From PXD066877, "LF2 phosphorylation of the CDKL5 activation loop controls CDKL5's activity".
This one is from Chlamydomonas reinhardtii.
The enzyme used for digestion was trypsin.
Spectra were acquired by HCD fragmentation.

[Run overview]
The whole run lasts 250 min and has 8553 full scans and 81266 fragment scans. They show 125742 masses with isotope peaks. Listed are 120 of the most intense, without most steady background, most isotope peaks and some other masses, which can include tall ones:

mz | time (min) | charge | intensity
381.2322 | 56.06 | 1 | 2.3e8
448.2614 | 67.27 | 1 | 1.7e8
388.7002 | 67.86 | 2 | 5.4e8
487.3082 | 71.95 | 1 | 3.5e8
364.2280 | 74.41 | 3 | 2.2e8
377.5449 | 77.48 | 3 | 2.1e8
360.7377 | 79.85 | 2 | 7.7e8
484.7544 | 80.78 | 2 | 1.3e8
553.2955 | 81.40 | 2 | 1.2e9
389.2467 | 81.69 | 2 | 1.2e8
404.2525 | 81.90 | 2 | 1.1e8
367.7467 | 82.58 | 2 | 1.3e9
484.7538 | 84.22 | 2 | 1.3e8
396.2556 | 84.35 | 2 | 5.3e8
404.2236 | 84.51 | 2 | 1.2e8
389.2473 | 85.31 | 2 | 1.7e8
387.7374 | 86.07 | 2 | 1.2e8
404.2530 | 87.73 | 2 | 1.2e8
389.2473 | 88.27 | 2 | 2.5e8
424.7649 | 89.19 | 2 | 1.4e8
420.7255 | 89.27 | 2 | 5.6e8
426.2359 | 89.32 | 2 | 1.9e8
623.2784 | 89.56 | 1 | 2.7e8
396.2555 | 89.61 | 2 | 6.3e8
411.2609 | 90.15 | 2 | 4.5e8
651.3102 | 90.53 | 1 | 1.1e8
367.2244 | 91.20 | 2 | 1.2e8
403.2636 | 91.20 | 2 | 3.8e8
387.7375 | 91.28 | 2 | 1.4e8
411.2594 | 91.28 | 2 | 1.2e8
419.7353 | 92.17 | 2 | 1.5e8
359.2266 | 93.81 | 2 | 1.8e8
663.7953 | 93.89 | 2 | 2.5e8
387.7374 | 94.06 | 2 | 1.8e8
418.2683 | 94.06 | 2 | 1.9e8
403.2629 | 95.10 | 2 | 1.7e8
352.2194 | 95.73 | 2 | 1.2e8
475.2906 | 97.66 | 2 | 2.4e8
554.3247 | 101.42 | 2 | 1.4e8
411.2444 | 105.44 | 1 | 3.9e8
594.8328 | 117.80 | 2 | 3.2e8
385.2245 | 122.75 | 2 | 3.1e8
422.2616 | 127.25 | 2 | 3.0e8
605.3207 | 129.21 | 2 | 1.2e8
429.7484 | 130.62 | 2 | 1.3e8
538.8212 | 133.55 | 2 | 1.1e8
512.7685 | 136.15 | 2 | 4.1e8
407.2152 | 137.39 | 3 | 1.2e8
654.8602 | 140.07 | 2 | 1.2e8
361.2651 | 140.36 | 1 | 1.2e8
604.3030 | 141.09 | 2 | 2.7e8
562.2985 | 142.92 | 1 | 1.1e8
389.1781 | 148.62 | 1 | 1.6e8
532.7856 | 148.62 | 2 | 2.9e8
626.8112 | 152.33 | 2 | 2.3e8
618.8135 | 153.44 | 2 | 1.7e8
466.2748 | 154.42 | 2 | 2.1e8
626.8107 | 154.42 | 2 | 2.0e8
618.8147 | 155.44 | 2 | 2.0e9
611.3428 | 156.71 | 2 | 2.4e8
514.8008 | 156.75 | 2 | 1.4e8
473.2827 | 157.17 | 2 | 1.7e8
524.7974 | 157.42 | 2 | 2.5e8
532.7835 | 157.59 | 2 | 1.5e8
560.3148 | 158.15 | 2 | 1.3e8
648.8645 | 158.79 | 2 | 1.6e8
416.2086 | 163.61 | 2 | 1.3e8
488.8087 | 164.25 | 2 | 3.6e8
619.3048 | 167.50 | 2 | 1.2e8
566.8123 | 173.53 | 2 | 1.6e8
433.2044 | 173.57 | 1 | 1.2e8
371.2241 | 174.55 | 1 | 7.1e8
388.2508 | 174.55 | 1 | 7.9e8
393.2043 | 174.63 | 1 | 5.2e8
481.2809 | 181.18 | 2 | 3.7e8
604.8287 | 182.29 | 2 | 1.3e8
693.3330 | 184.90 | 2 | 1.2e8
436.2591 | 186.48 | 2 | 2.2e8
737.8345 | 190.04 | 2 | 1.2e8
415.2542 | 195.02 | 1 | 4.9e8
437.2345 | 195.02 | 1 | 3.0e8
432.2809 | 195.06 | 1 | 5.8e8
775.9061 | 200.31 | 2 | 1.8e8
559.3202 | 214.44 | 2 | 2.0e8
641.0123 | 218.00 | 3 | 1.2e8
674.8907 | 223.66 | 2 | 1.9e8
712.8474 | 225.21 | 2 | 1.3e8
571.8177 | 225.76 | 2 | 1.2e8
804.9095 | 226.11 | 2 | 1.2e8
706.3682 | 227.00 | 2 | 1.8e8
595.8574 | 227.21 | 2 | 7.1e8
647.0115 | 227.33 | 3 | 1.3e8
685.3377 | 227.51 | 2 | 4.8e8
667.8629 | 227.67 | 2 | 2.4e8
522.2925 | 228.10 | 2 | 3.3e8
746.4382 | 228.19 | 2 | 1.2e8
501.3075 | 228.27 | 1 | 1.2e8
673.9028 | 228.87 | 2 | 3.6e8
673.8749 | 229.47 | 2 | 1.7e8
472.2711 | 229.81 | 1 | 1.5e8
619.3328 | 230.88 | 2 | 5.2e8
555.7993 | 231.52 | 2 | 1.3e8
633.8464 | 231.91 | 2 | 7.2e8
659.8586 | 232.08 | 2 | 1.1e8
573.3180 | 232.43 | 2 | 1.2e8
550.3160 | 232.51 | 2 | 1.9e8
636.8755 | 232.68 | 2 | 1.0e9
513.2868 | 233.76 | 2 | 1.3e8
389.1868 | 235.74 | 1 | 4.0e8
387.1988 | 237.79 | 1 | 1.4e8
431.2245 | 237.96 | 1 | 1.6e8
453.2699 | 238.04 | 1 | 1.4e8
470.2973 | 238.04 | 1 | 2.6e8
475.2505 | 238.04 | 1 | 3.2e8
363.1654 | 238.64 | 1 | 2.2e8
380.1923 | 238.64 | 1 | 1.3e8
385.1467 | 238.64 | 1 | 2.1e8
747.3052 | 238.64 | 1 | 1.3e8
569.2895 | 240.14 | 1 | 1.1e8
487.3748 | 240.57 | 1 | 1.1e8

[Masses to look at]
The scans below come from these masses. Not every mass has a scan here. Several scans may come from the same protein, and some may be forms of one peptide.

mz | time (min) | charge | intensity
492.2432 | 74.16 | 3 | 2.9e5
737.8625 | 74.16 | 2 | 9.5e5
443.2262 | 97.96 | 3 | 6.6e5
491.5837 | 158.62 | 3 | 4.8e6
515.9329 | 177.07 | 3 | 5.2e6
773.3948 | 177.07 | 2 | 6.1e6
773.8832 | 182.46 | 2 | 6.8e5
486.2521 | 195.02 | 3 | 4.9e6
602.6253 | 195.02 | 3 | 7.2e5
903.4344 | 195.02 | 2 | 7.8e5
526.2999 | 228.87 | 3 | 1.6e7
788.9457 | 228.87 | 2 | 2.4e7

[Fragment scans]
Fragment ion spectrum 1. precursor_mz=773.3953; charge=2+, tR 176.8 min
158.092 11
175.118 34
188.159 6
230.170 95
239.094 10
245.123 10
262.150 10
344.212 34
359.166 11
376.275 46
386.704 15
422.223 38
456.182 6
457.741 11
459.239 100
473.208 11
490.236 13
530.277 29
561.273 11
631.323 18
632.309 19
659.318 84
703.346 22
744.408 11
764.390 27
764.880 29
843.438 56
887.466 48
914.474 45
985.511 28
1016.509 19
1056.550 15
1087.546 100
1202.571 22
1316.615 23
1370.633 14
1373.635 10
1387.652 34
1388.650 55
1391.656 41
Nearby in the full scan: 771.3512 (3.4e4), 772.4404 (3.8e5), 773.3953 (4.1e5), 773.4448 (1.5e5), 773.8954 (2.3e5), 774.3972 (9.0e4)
Peptide: [TMT6plex]-NDAELAAAAGGNSR
Confidence: very strong
Protein: Trichohyalin-plectin-homology domain-containing protein (CHLRE_14g629200v5, A8IUX7)
Annotated peaks:
ion	m/z
y12	1087.546
b2	459.239
cleaved tag	230.170
b4	659.318
b6	843.438
y10	887.466
b7	914.474
y1	175.118
b1	344.212
p-NH3²⁺	764.880
b3	530.277
b8	985.511
p-H2O²⁺	764.390
y8	703.346
y13	1202.571
y11	1016.509
y7	632.309
a4	631.323
b9	1056.550
y5	490.236
y5-NH3	473.208
y6	561.273
y3-NH3	359.166
y1-NH3	158.092
y2-NH3	245.123
y2	262.150

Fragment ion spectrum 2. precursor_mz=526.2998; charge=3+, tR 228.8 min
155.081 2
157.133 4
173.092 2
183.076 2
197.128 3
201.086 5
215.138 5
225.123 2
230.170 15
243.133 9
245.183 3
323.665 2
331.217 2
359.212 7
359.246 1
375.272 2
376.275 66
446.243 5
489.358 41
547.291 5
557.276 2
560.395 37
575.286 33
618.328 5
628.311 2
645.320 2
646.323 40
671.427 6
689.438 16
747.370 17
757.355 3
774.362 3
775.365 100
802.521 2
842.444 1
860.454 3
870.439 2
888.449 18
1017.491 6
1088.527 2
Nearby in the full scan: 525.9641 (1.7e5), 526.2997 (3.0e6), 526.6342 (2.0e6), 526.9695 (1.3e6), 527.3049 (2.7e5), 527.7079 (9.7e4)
Peptide: [TMT6plex]-ESEAELEALK[TMT6plex]
Confidence: very strong
Protein: Trichohyalin-plectin-homology domain-containing protein (CHLRE_14g629200v5, A8IUX7)
Annotated peaks:
ion	m/z
b5	775.365
y1	376.275
y2	489.358
b4	646.323
y3	560.395
b3	575.286
b6	888.449
a5	747.370
y4	689.438
cleaved tag	230.170
EL internal	243.133
b1	359.212
b7	1017.491
y4-H2O	671.427
EL-CO internal	215.138
a4	618.328
b2	446.243
EA internal	201.086
a3	547.291
a6	860.454
b5-H2O	757.355
y2²⁺	245.183
y5	802.521
EA-CO internal	173.092
b8	1088.527
b4-H2O	628.311
b6-H2O	870.439
a1	331.217
EL-H2O internal	225.123
b3-H2O	557.276
EA-H2O internal	183.076
y1-NH3	359.246

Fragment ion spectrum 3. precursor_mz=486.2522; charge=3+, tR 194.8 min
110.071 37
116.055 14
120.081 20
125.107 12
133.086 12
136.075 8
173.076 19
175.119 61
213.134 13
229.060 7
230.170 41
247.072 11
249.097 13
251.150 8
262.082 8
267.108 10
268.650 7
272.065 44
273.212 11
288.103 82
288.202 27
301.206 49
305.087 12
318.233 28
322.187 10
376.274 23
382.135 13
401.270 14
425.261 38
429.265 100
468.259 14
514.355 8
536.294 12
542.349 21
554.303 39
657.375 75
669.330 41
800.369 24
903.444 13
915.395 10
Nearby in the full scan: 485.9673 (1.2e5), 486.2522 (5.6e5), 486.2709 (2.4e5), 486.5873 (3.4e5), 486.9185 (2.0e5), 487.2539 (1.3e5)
Peptide: [TMT6plex]-AQLDMDEHIR
Confidence: very strong
Protein: Trichohyalin-plectin-homology domain-containing protein (CHLRE_14g629200v5, A8IUX7)
Annotated peaks:
ion	m/z
b2	429.265
b4	657.375
y1	175.119
b1	301.206
y5	669.330
cleaved tag	230.170
y4	554.303
y3	425.261
immonium H	110.071
y2	288.202
y6	800.369
b3	542.349
a2	401.270
EH-H2O internal	249.097
DEH internal	382.135
y3²⁺	213.134
b6	903.444
y4-H2O	536.294
DM internal	247.072
a1	273.212
y7	915.395
EH internal	267.108
a3	514.355
HI internal	251.150
y4-H2O²⁺	268.650

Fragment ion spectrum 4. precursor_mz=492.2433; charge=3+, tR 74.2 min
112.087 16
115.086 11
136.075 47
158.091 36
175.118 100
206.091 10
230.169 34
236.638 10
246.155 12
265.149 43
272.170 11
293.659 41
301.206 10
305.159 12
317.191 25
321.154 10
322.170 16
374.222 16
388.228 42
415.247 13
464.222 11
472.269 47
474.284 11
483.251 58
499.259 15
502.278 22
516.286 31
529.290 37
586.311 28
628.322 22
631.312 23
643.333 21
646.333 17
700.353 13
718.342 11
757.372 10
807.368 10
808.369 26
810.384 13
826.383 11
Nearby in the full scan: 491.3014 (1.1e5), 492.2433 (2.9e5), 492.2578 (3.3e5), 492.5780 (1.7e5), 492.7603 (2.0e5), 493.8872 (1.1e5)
Peptide: [TMT6plex]-AGGGGGGGGSDQAAAR
Confidence: very strong
Protein: Calponin-homology (CH) domain-containing protein (CHLRE_16g680232v5, A0A2K3CU18)
Annotated peaks:
ion	m/z
y1	175.118
b4	472.269
y4	388.228
b5	529.290
y1-NH3	158.091
cleaved tag	230.169
y5	516.286
b6	586.311
y3	317.191
y6	631.312
b7	643.333
immonium R-NH3	112.087
y5-NH3	499.259
b8	700.353
b3	415.247
y2	246.155
y7	718.342
b1	301.206
b9	757.372

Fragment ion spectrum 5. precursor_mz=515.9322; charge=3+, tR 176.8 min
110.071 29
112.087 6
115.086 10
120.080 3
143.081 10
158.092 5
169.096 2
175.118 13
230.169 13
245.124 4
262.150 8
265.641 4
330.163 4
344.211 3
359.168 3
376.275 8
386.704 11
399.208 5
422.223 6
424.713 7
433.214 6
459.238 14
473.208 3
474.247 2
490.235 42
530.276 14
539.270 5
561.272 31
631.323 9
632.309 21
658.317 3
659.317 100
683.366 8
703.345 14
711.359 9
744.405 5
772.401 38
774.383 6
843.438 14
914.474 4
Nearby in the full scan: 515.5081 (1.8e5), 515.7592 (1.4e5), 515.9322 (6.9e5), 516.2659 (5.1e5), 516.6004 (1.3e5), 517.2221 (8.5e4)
Same neutral mass as scan 1, in a different charge state and at about the same time. Recurring here: scan 1's b6, b7, y1, y2, y5, y6, y7 and y8.
Peptide: [TMT6plex]-NDAELAAAAGGNSR
Confidence: very strong
Protein: Trichohyalin-plectin-homology domain-containing protein (CHLRE_14g629200v5, A8IUX7)
Annotated peaks:
ion	m/z
b4	659.317
y5	490.235
b5	772.401
y6	561.272
y7	632.309
b3	530.276
y8	703.345
b2	459.238
b6	843.438
y1	175.118
cleaved tag	230.169
AA internal	143.081
AA-CO internal	115.086
a4	631.323
y2	262.150
y4	433.214
y9	774.383
immonium R-NH3	112.087
y1-NH3	158.092
a5	744.405
y2-NH3	245.124
b7	914.474
y5-NH3	473.208
b1	344.211
y3-NH3	359.168

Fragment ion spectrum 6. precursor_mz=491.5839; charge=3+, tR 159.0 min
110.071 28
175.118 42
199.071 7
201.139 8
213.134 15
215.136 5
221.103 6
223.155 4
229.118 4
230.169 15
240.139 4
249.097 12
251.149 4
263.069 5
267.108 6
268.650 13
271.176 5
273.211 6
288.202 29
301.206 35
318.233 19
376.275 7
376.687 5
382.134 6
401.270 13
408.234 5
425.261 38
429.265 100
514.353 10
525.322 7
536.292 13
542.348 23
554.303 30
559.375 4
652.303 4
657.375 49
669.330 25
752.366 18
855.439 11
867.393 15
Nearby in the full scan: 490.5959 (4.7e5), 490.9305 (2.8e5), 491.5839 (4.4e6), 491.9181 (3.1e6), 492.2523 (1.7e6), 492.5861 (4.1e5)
Relative to scan 3, this peptide measures about 16.00 Da heavier. Recurring here: scan 3's b3, b4, y1, y2, y3, y3²⁺, y4 and y5.
Peptide: [TMT6plex]-AQLDM[Oxidation]DEHIR
Confidence: very strong
Protein: Trichohyalin-plectin-homology domain-containing protein (CHLRE_14g629200v5, A8IUX7)
Annotated peaks:
ion	m/z
b2	429.265
b4	657.375
y1	175.118
y3	425.261
b1	301.206
y4	554.303
y2	288.202
immonium H	110.071
y5	669.330
b3	542.348
y6-CH4SO	752.366
y3²⁺	213.134
y7-CH4SO	867.393
cleaved tag	230.169
y4-H2O	536.292
a2	401.270
y4-H2O²⁺	268.650
EH-H2O internal	249.097
b6-CH4SO	855.439
a3	514.353
b3-NH3	525.322
a1	273.211
EH internal	267.108
DEH internal	382.134
DM[Oxidation] internal	263.069
y3-NH3	408.234
y2-NH3	271.176
HI-CO internal	223.155
y5-NH3	652.303
LD internal	229.118
HI internal	251.149

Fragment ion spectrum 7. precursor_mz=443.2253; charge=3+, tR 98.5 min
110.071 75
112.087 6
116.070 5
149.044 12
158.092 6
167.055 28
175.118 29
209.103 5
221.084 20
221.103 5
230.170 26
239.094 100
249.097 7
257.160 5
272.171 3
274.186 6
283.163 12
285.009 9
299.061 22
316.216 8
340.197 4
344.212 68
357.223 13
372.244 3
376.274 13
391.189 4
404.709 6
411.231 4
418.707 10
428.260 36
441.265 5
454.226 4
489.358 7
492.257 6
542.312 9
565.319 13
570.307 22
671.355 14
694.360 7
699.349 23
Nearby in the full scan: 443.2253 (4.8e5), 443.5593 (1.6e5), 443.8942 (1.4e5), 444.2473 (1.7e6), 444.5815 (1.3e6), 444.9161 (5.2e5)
Peptide: [TMT6plex]-NPEEHAM[Oxidation]VR
Confidence: very strong
Protein: Deoxyhypusine hydroxylase (CHLRE_10g435550v5, A8IGJ8)
Annotated peaks:
ion	m/z
immonium H	110.071
b1	344.212
y4-CH4SO	428.260
y1	175.118
cleaved tag	230.170
b4	699.349
b3	570.307
a4	671.355
y3-CH4SO	357.223
y5-CH4SO	565.319
b5²⁺	418.707
a3	542.312
a1	316.216
y6-CH4SO	694.360
y1-NH3	158.092
y2	274.186
y4	492.257
immonium R-NH3	112.087
HA internal	209.103
y2-NH3	257.160
b2	441.265
b6²⁺	454.226

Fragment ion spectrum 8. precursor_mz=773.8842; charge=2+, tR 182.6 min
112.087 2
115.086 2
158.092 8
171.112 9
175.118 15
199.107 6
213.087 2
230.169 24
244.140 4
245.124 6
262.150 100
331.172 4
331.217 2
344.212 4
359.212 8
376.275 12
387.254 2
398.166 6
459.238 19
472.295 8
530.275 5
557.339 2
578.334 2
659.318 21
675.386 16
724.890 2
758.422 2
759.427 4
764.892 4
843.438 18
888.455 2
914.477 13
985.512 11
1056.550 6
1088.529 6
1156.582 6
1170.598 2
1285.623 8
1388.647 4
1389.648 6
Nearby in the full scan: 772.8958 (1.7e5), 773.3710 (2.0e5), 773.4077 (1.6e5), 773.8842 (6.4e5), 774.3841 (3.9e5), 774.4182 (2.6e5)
Relative to scan 1, this peptide measures about 0.98 Da heavier. Recurring here: scan 1's b3, b4, b6, b7, b8, b9, y1 and y2. Shifted by that mass: scan 1's y10 to 888.455, y12 to 1088.529.
Peptide: [TMT6plex]-NDAELAAAAGGN[Deamidated]SR
Confidence: very strong
Protein: Trichohyalin-plectin-homology domain-containing protein (CHLRE_14g629200v5, A8IUX7)
Annotated peaks:
ion	m/z
y2	262.150
cleaved tag	230.169
b4	659.318
b2	459.238
b6	843.438
y1	175.118
b7	914.477
b8	985.512
b12	1285.623
y1-NH3	158.092
y12	1088.529
b9	1056.550
y2-NH3	245.124
b3	530.275
b1	344.212
y2-H2O	244.140
immonium R-NH3	112.087
b11	1170.598
y10	888.455

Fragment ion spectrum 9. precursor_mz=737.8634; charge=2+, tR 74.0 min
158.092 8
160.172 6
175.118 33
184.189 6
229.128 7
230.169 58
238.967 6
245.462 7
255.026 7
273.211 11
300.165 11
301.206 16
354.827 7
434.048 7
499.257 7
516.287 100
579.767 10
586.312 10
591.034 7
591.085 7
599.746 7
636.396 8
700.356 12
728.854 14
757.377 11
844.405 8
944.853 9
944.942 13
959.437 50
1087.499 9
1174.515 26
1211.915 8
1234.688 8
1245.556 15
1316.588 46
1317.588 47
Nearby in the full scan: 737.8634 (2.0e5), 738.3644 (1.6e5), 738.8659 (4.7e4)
The same neutral mass as scan 4, in a different charge state and at about the same time. Recurring here: that scan's b1, b6, b8, b9, y1 and y5.
Peptide: [TMT6plex]-AGGGGGGGGSDQAAAR
Confidence: very strong
Protein: Calponin-homology (CH) domain-containing protein (CHLRE_16g680232v5, A0A2K3CU18)
Annotated peaks:
ion	m/z
y5	516.287
cleaved tag	230.169
b11	959.437
y1	175.118
y15	1174.515
b1	301.206
p-H2O²⁺	728.854
b8	700.356
a1	273.211
b9	757.377
y3-NH3	300.165
b6	586.312
b12	1087.499
b10	844.405
y1-NH3	158.092
y5-NH3	499.257
y2-NH3	229.128

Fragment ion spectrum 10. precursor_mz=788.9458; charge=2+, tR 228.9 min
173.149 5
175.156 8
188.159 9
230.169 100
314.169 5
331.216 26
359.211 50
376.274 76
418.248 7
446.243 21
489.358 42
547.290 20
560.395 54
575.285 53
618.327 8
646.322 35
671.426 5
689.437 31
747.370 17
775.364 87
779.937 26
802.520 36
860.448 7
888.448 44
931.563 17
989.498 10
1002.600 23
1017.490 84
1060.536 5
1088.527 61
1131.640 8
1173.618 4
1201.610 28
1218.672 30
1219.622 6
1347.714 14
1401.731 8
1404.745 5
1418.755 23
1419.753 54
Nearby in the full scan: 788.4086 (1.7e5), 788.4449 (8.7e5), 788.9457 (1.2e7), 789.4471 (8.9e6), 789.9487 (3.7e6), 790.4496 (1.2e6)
Same neutral mass as scan 2, in a different charge state and at about the same time. Shared peaks include that scan's b6, b7, b8, y1, y2, y3, y4 and y5.
Peptide: [TMT6plex]-ESEAELEALK[TMT6plex]
Confidence: very strong
Protein: Trichohyalin-plectin-homology domain-containing protein (CHLRE_14g629200v5, A8IUX7)
Annotated peaks:
ion	m/z
cleaved tag	230.169
b5	775.364
b7	1017.490
y1	376.274
b8	1088.527
y3	560.395
b3	575.285
b1	359.211
b6	888.448
y2	489.358
y5	802.520
b4	646.322
y4	689.437
y9	1218.672
b9	1201.610
a1	331.216
p-H2O²⁺	779.937
y7	1002.600
b2	446.243
a3	547.290
y6	931.563
a5	747.370
a7	989.498
a4	618.327
y8	1131.640
a2	418.248
a6	860.448
a8	1060.536
y4-H2O	671.426
AEL internal	314.169
a9	1173.618

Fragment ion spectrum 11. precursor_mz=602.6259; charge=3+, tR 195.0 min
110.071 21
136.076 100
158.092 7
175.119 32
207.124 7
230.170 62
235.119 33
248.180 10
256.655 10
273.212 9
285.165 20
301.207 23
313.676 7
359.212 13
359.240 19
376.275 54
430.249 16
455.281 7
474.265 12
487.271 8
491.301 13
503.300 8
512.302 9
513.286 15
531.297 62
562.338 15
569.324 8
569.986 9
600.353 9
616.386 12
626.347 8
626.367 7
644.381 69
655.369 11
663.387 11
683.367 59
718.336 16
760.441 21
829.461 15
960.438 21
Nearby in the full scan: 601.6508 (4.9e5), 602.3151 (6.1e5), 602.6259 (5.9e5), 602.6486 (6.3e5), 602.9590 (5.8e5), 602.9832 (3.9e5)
Peptide: [TMT6plex]-APGGGGGYGGGADEDALR
Confidence: very strong
Protein: Uncharacterized protein (CHLRE_03g157100v5, A0A2K3DW44)
Annotated peaks:
ion	m/z
immonium Y	136.076
cleaved tag	230.170
b7	683.367
y1	175.119
b1	301.207
y10	960.438
y3	359.240
y6	718.336
y4	474.265
a7	655.369
a1	273.212
b4	512.302
b5	569.324
b6	626.347
y1-NH3	158.092
b3	455.281

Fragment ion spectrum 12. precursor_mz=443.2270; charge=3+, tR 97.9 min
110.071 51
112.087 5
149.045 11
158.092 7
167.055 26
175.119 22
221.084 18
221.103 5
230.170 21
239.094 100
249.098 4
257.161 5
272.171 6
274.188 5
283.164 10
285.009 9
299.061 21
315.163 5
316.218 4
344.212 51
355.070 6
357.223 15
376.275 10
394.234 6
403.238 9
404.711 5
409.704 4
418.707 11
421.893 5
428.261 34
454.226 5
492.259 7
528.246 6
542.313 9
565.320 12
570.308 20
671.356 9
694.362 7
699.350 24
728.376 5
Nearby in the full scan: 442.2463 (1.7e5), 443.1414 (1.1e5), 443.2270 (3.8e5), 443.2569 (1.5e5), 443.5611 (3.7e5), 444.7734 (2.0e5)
The same precursor as scan 7. The peaks in common include scan 7's b1, b3, b4, b5²⁺, b6²⁺, y1, y2 and y4.
Peptide: [TMT6plex]-NPEEHAM[Oxidation]VR
Confidence: very strong
Protein: Deoxyhypusine hydroxylase (CHLRE_10g435550v5, A8IGJ8)
Annotated peaks:
ion	m/z
b1	344.212
immonium H	110.071
y4-CH4SO	428.261
b4	699.350
y1	175.119
cleaved tag	230.170
b3	570.308
y3-CH4SO	357.223
y5-CH4SO	565.320
b5²⁺	418.707
y5-CH4SO²⁺	283.164
a4	671.356
a3	542.313
y4	492.259
y1-NH3	158.092
y6-CH4SO	694.362
immonium R-NH3	112.087
b6²⁺	454.226
y2	274.188
p-CH4SO³⁺	421.893
y2-NH3	257.161
y5²⁺	315.163
a1	316.218
b5-H2O²⁺	409.704

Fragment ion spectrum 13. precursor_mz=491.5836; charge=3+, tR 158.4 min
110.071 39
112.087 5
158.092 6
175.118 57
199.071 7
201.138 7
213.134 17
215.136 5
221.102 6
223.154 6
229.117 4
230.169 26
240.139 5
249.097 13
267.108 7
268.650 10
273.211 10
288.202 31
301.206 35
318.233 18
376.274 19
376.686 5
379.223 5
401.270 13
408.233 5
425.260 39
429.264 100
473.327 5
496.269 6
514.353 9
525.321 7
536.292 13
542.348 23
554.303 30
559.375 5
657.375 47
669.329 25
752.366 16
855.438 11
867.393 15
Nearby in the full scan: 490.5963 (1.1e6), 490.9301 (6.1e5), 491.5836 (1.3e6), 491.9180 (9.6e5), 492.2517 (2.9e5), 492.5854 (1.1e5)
Same precursor as scan 6. The peaks in common include scan 6's b3, b4, y1, y2, y3, y3²⁺, y4 and y5.
Peptide: [TMT6plex]-AQLDM[Oxidation]DEHIR
Confidence: very strong
Protein: Trichohyalin-plectin-homology domain-containing protein (CHLRE_14g629200v5, A8IUX7)
Annotated peaks:
ion	m/z
b2	429.264
y1	175.118
b4	657.375
y3	425.260
immonium H	110.071
b1	301.206
y2	288.202
y4	554.303
cleaved tag	230.169
y5	669.329
b3	542.348
y3²⁺	213.134
y6-CH4SO	752.366
y7-CH4SO	867.393
y4-H2O	536.292
a2	401.270
EH-H2O internal	249.097
b6-CH4SO	855.438
a1	273.211
y4-H2O²⁺	268.650
a3	514.353
EH internal	267.108
b3-NH3	525.321
y1-NH3	158.092
y3-NH3	408.233
immonium R-NH3	112.087
LD internal	229.117

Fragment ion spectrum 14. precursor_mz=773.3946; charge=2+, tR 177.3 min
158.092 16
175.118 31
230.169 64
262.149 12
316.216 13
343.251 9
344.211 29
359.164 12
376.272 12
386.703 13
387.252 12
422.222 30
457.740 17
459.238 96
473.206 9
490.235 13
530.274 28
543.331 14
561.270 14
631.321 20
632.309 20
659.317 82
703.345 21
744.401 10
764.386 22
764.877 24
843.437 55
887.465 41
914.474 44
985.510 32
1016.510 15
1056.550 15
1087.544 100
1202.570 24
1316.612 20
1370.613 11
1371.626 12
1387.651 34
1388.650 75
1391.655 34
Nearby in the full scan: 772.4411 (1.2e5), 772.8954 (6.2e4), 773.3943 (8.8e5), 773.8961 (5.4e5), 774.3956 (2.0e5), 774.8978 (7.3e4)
The same neutral mass as scan 5, in a different charge state. The peaks in common include scan 5's b6, b7, y1, y2, y5, y6, y7 and y8.
Peptide: [TMT6plex]-NDAELAAAAGGNSR
Confidence: very strong
Protein: Trichohyalin-plectin-homology domain-containing protein (CHLRE_14g629200v5, A8IUX7)
Annotated peaks:
ion	m/z
y12	1087.544
b2	459.238
b4	659.317
cleaved tag	230.169
b6	843.437
b7	914.474
y10	887.465
b8	985.510
y1	175.118
b1	344.211
b3	530.274
y13	1202.570
p-NH3²⁺	764.877
p-H2O²⁺	764.386
y8	703.345
a4	631.321
y7	632.309
y1-NH3	158.092
b9	1056.550
y11	1016.510
y6	561.270
y5	490.235
a1	316.216
y2	262.149
y3-NH3	359.164
y5-NH3	473.206

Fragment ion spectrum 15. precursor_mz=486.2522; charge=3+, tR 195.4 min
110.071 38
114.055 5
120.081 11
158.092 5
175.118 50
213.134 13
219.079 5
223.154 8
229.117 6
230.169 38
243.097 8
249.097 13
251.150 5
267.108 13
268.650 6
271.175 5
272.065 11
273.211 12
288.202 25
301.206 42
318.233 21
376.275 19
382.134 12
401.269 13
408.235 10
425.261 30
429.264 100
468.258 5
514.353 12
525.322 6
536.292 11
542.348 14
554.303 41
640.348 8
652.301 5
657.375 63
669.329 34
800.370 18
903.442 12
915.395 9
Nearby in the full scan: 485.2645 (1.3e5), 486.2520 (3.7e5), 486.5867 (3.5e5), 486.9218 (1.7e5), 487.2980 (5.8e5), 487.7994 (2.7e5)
Same precursor as scan 3. Recurring here: scan 3's y1, y2, y3, y3²⁺, y4, y5, y6 and y7.
Peptide: [TMT6plex]-AQLDMDEHIR
Confidence: very strong
Protein: Trichohyalin-plectin-homology domain-containing protein (CHLRE_14g629200v5, A8IUX7)
Annotated peaks:
ion	m/z
b2	429.264
b4	657.375
y1	175.118
b1	301.206
y4	554.303
cleaved tag	230.169
immonium H	110.071
y5	669.329
y3	425.261
y2	288.202
y6	800.370
b3	542.348
a2	401.269
y3²⁺	213.134
EH-H2O internal	249.097
EH internal	267.108
DEH internal	382.134
b6	903.442
a1	273.211
a3	514.353
y4-H2O	536.292
y3-NH3	408.235
y7	915.395
b4-NH3	640.348
HI-CO internal	223.154
b3-NH3	525.322
y4-H2O²⁺	268.650
LD internal	229.117
HI internal	251.150
y2-NH3	271.175
y5-NH3	652.301
y1-NH3	158.092

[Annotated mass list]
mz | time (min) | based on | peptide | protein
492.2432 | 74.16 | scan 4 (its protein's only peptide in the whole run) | [TMT6plex]-AGGGGGGGGSDQAAAR | Calponin-homology (CH) domain-containing protein (A0A2K3CU18) (rests on one peptide)
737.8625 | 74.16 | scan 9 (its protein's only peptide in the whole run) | [TMT6plex]-AGGGGGGGGSDQAAAR | Calponin-homology (CH) domain-containing protein (A0A2K3CU18) (rests on one peptide)
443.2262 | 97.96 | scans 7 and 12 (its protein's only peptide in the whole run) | [TMT6plex]-NPEEHAM[Oxidation]VR | Deoxyhypusine hydroxylase (A8IGJ8) (rests on one peptide)
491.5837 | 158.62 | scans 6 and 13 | [TMT6plex]-AQLDM[Oxidation]DEHIR | Trichohyalin-plectin-homology domain-containing protein (A8IUX7)
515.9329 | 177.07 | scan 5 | [TMT6plex]-NDAELAAAAGGNSR | Trichohyalin-plectin-homology domain-containing protein (A8IUX7)
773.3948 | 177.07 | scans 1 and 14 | [TMT6plex]-NDAELAAAAGGNSR | Trichohyalin-plectin-homology domain-containing protein (A8IUX7)
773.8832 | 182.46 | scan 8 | [TMT6plex]-NDAELAAAAGGN[Deamidated]SR | Trichohyalin-plectin-homology domain-containing protein (A8IUX7)
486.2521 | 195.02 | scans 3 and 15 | [TMT6plex]-AQLDMDEHIR | Trichohyalin-plectin-homology domain-containing protein (A8IUX7)
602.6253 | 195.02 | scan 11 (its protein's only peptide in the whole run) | [TMT6plex]-APGGGGGYGGGADEDALR | Uncharacterized protein (A0A2K3DW44) (rests on one peptide)
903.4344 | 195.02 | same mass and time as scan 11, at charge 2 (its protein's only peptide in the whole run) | [TMT6plex]-APGGGGGYGGGADEDALR | Uncharacterized protein (A0A2K3DW44) (rests on one peptide)
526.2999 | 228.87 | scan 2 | [TMT6plex]-ESEAELEALK[TMT6plex] | Trichohyalin-plectin-homology domain-containing protein (A8IUX7)
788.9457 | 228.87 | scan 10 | [TMT6plex]-ESEAELEALK[TMT6plex] | Trichohyalin-plectin-homology domain-containing protein (A8IUX7)

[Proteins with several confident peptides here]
- Scans 1, 2, 3, 5, 6, 8, 10, 13, 14 and 15: 3 peptides of Trichohyalin-plectin-homology domain-containing protein (CHLRE_14g629200v5, A8IUX7). These scans cover residues 55-64, 105-118 and 214-223 of its 522 residues.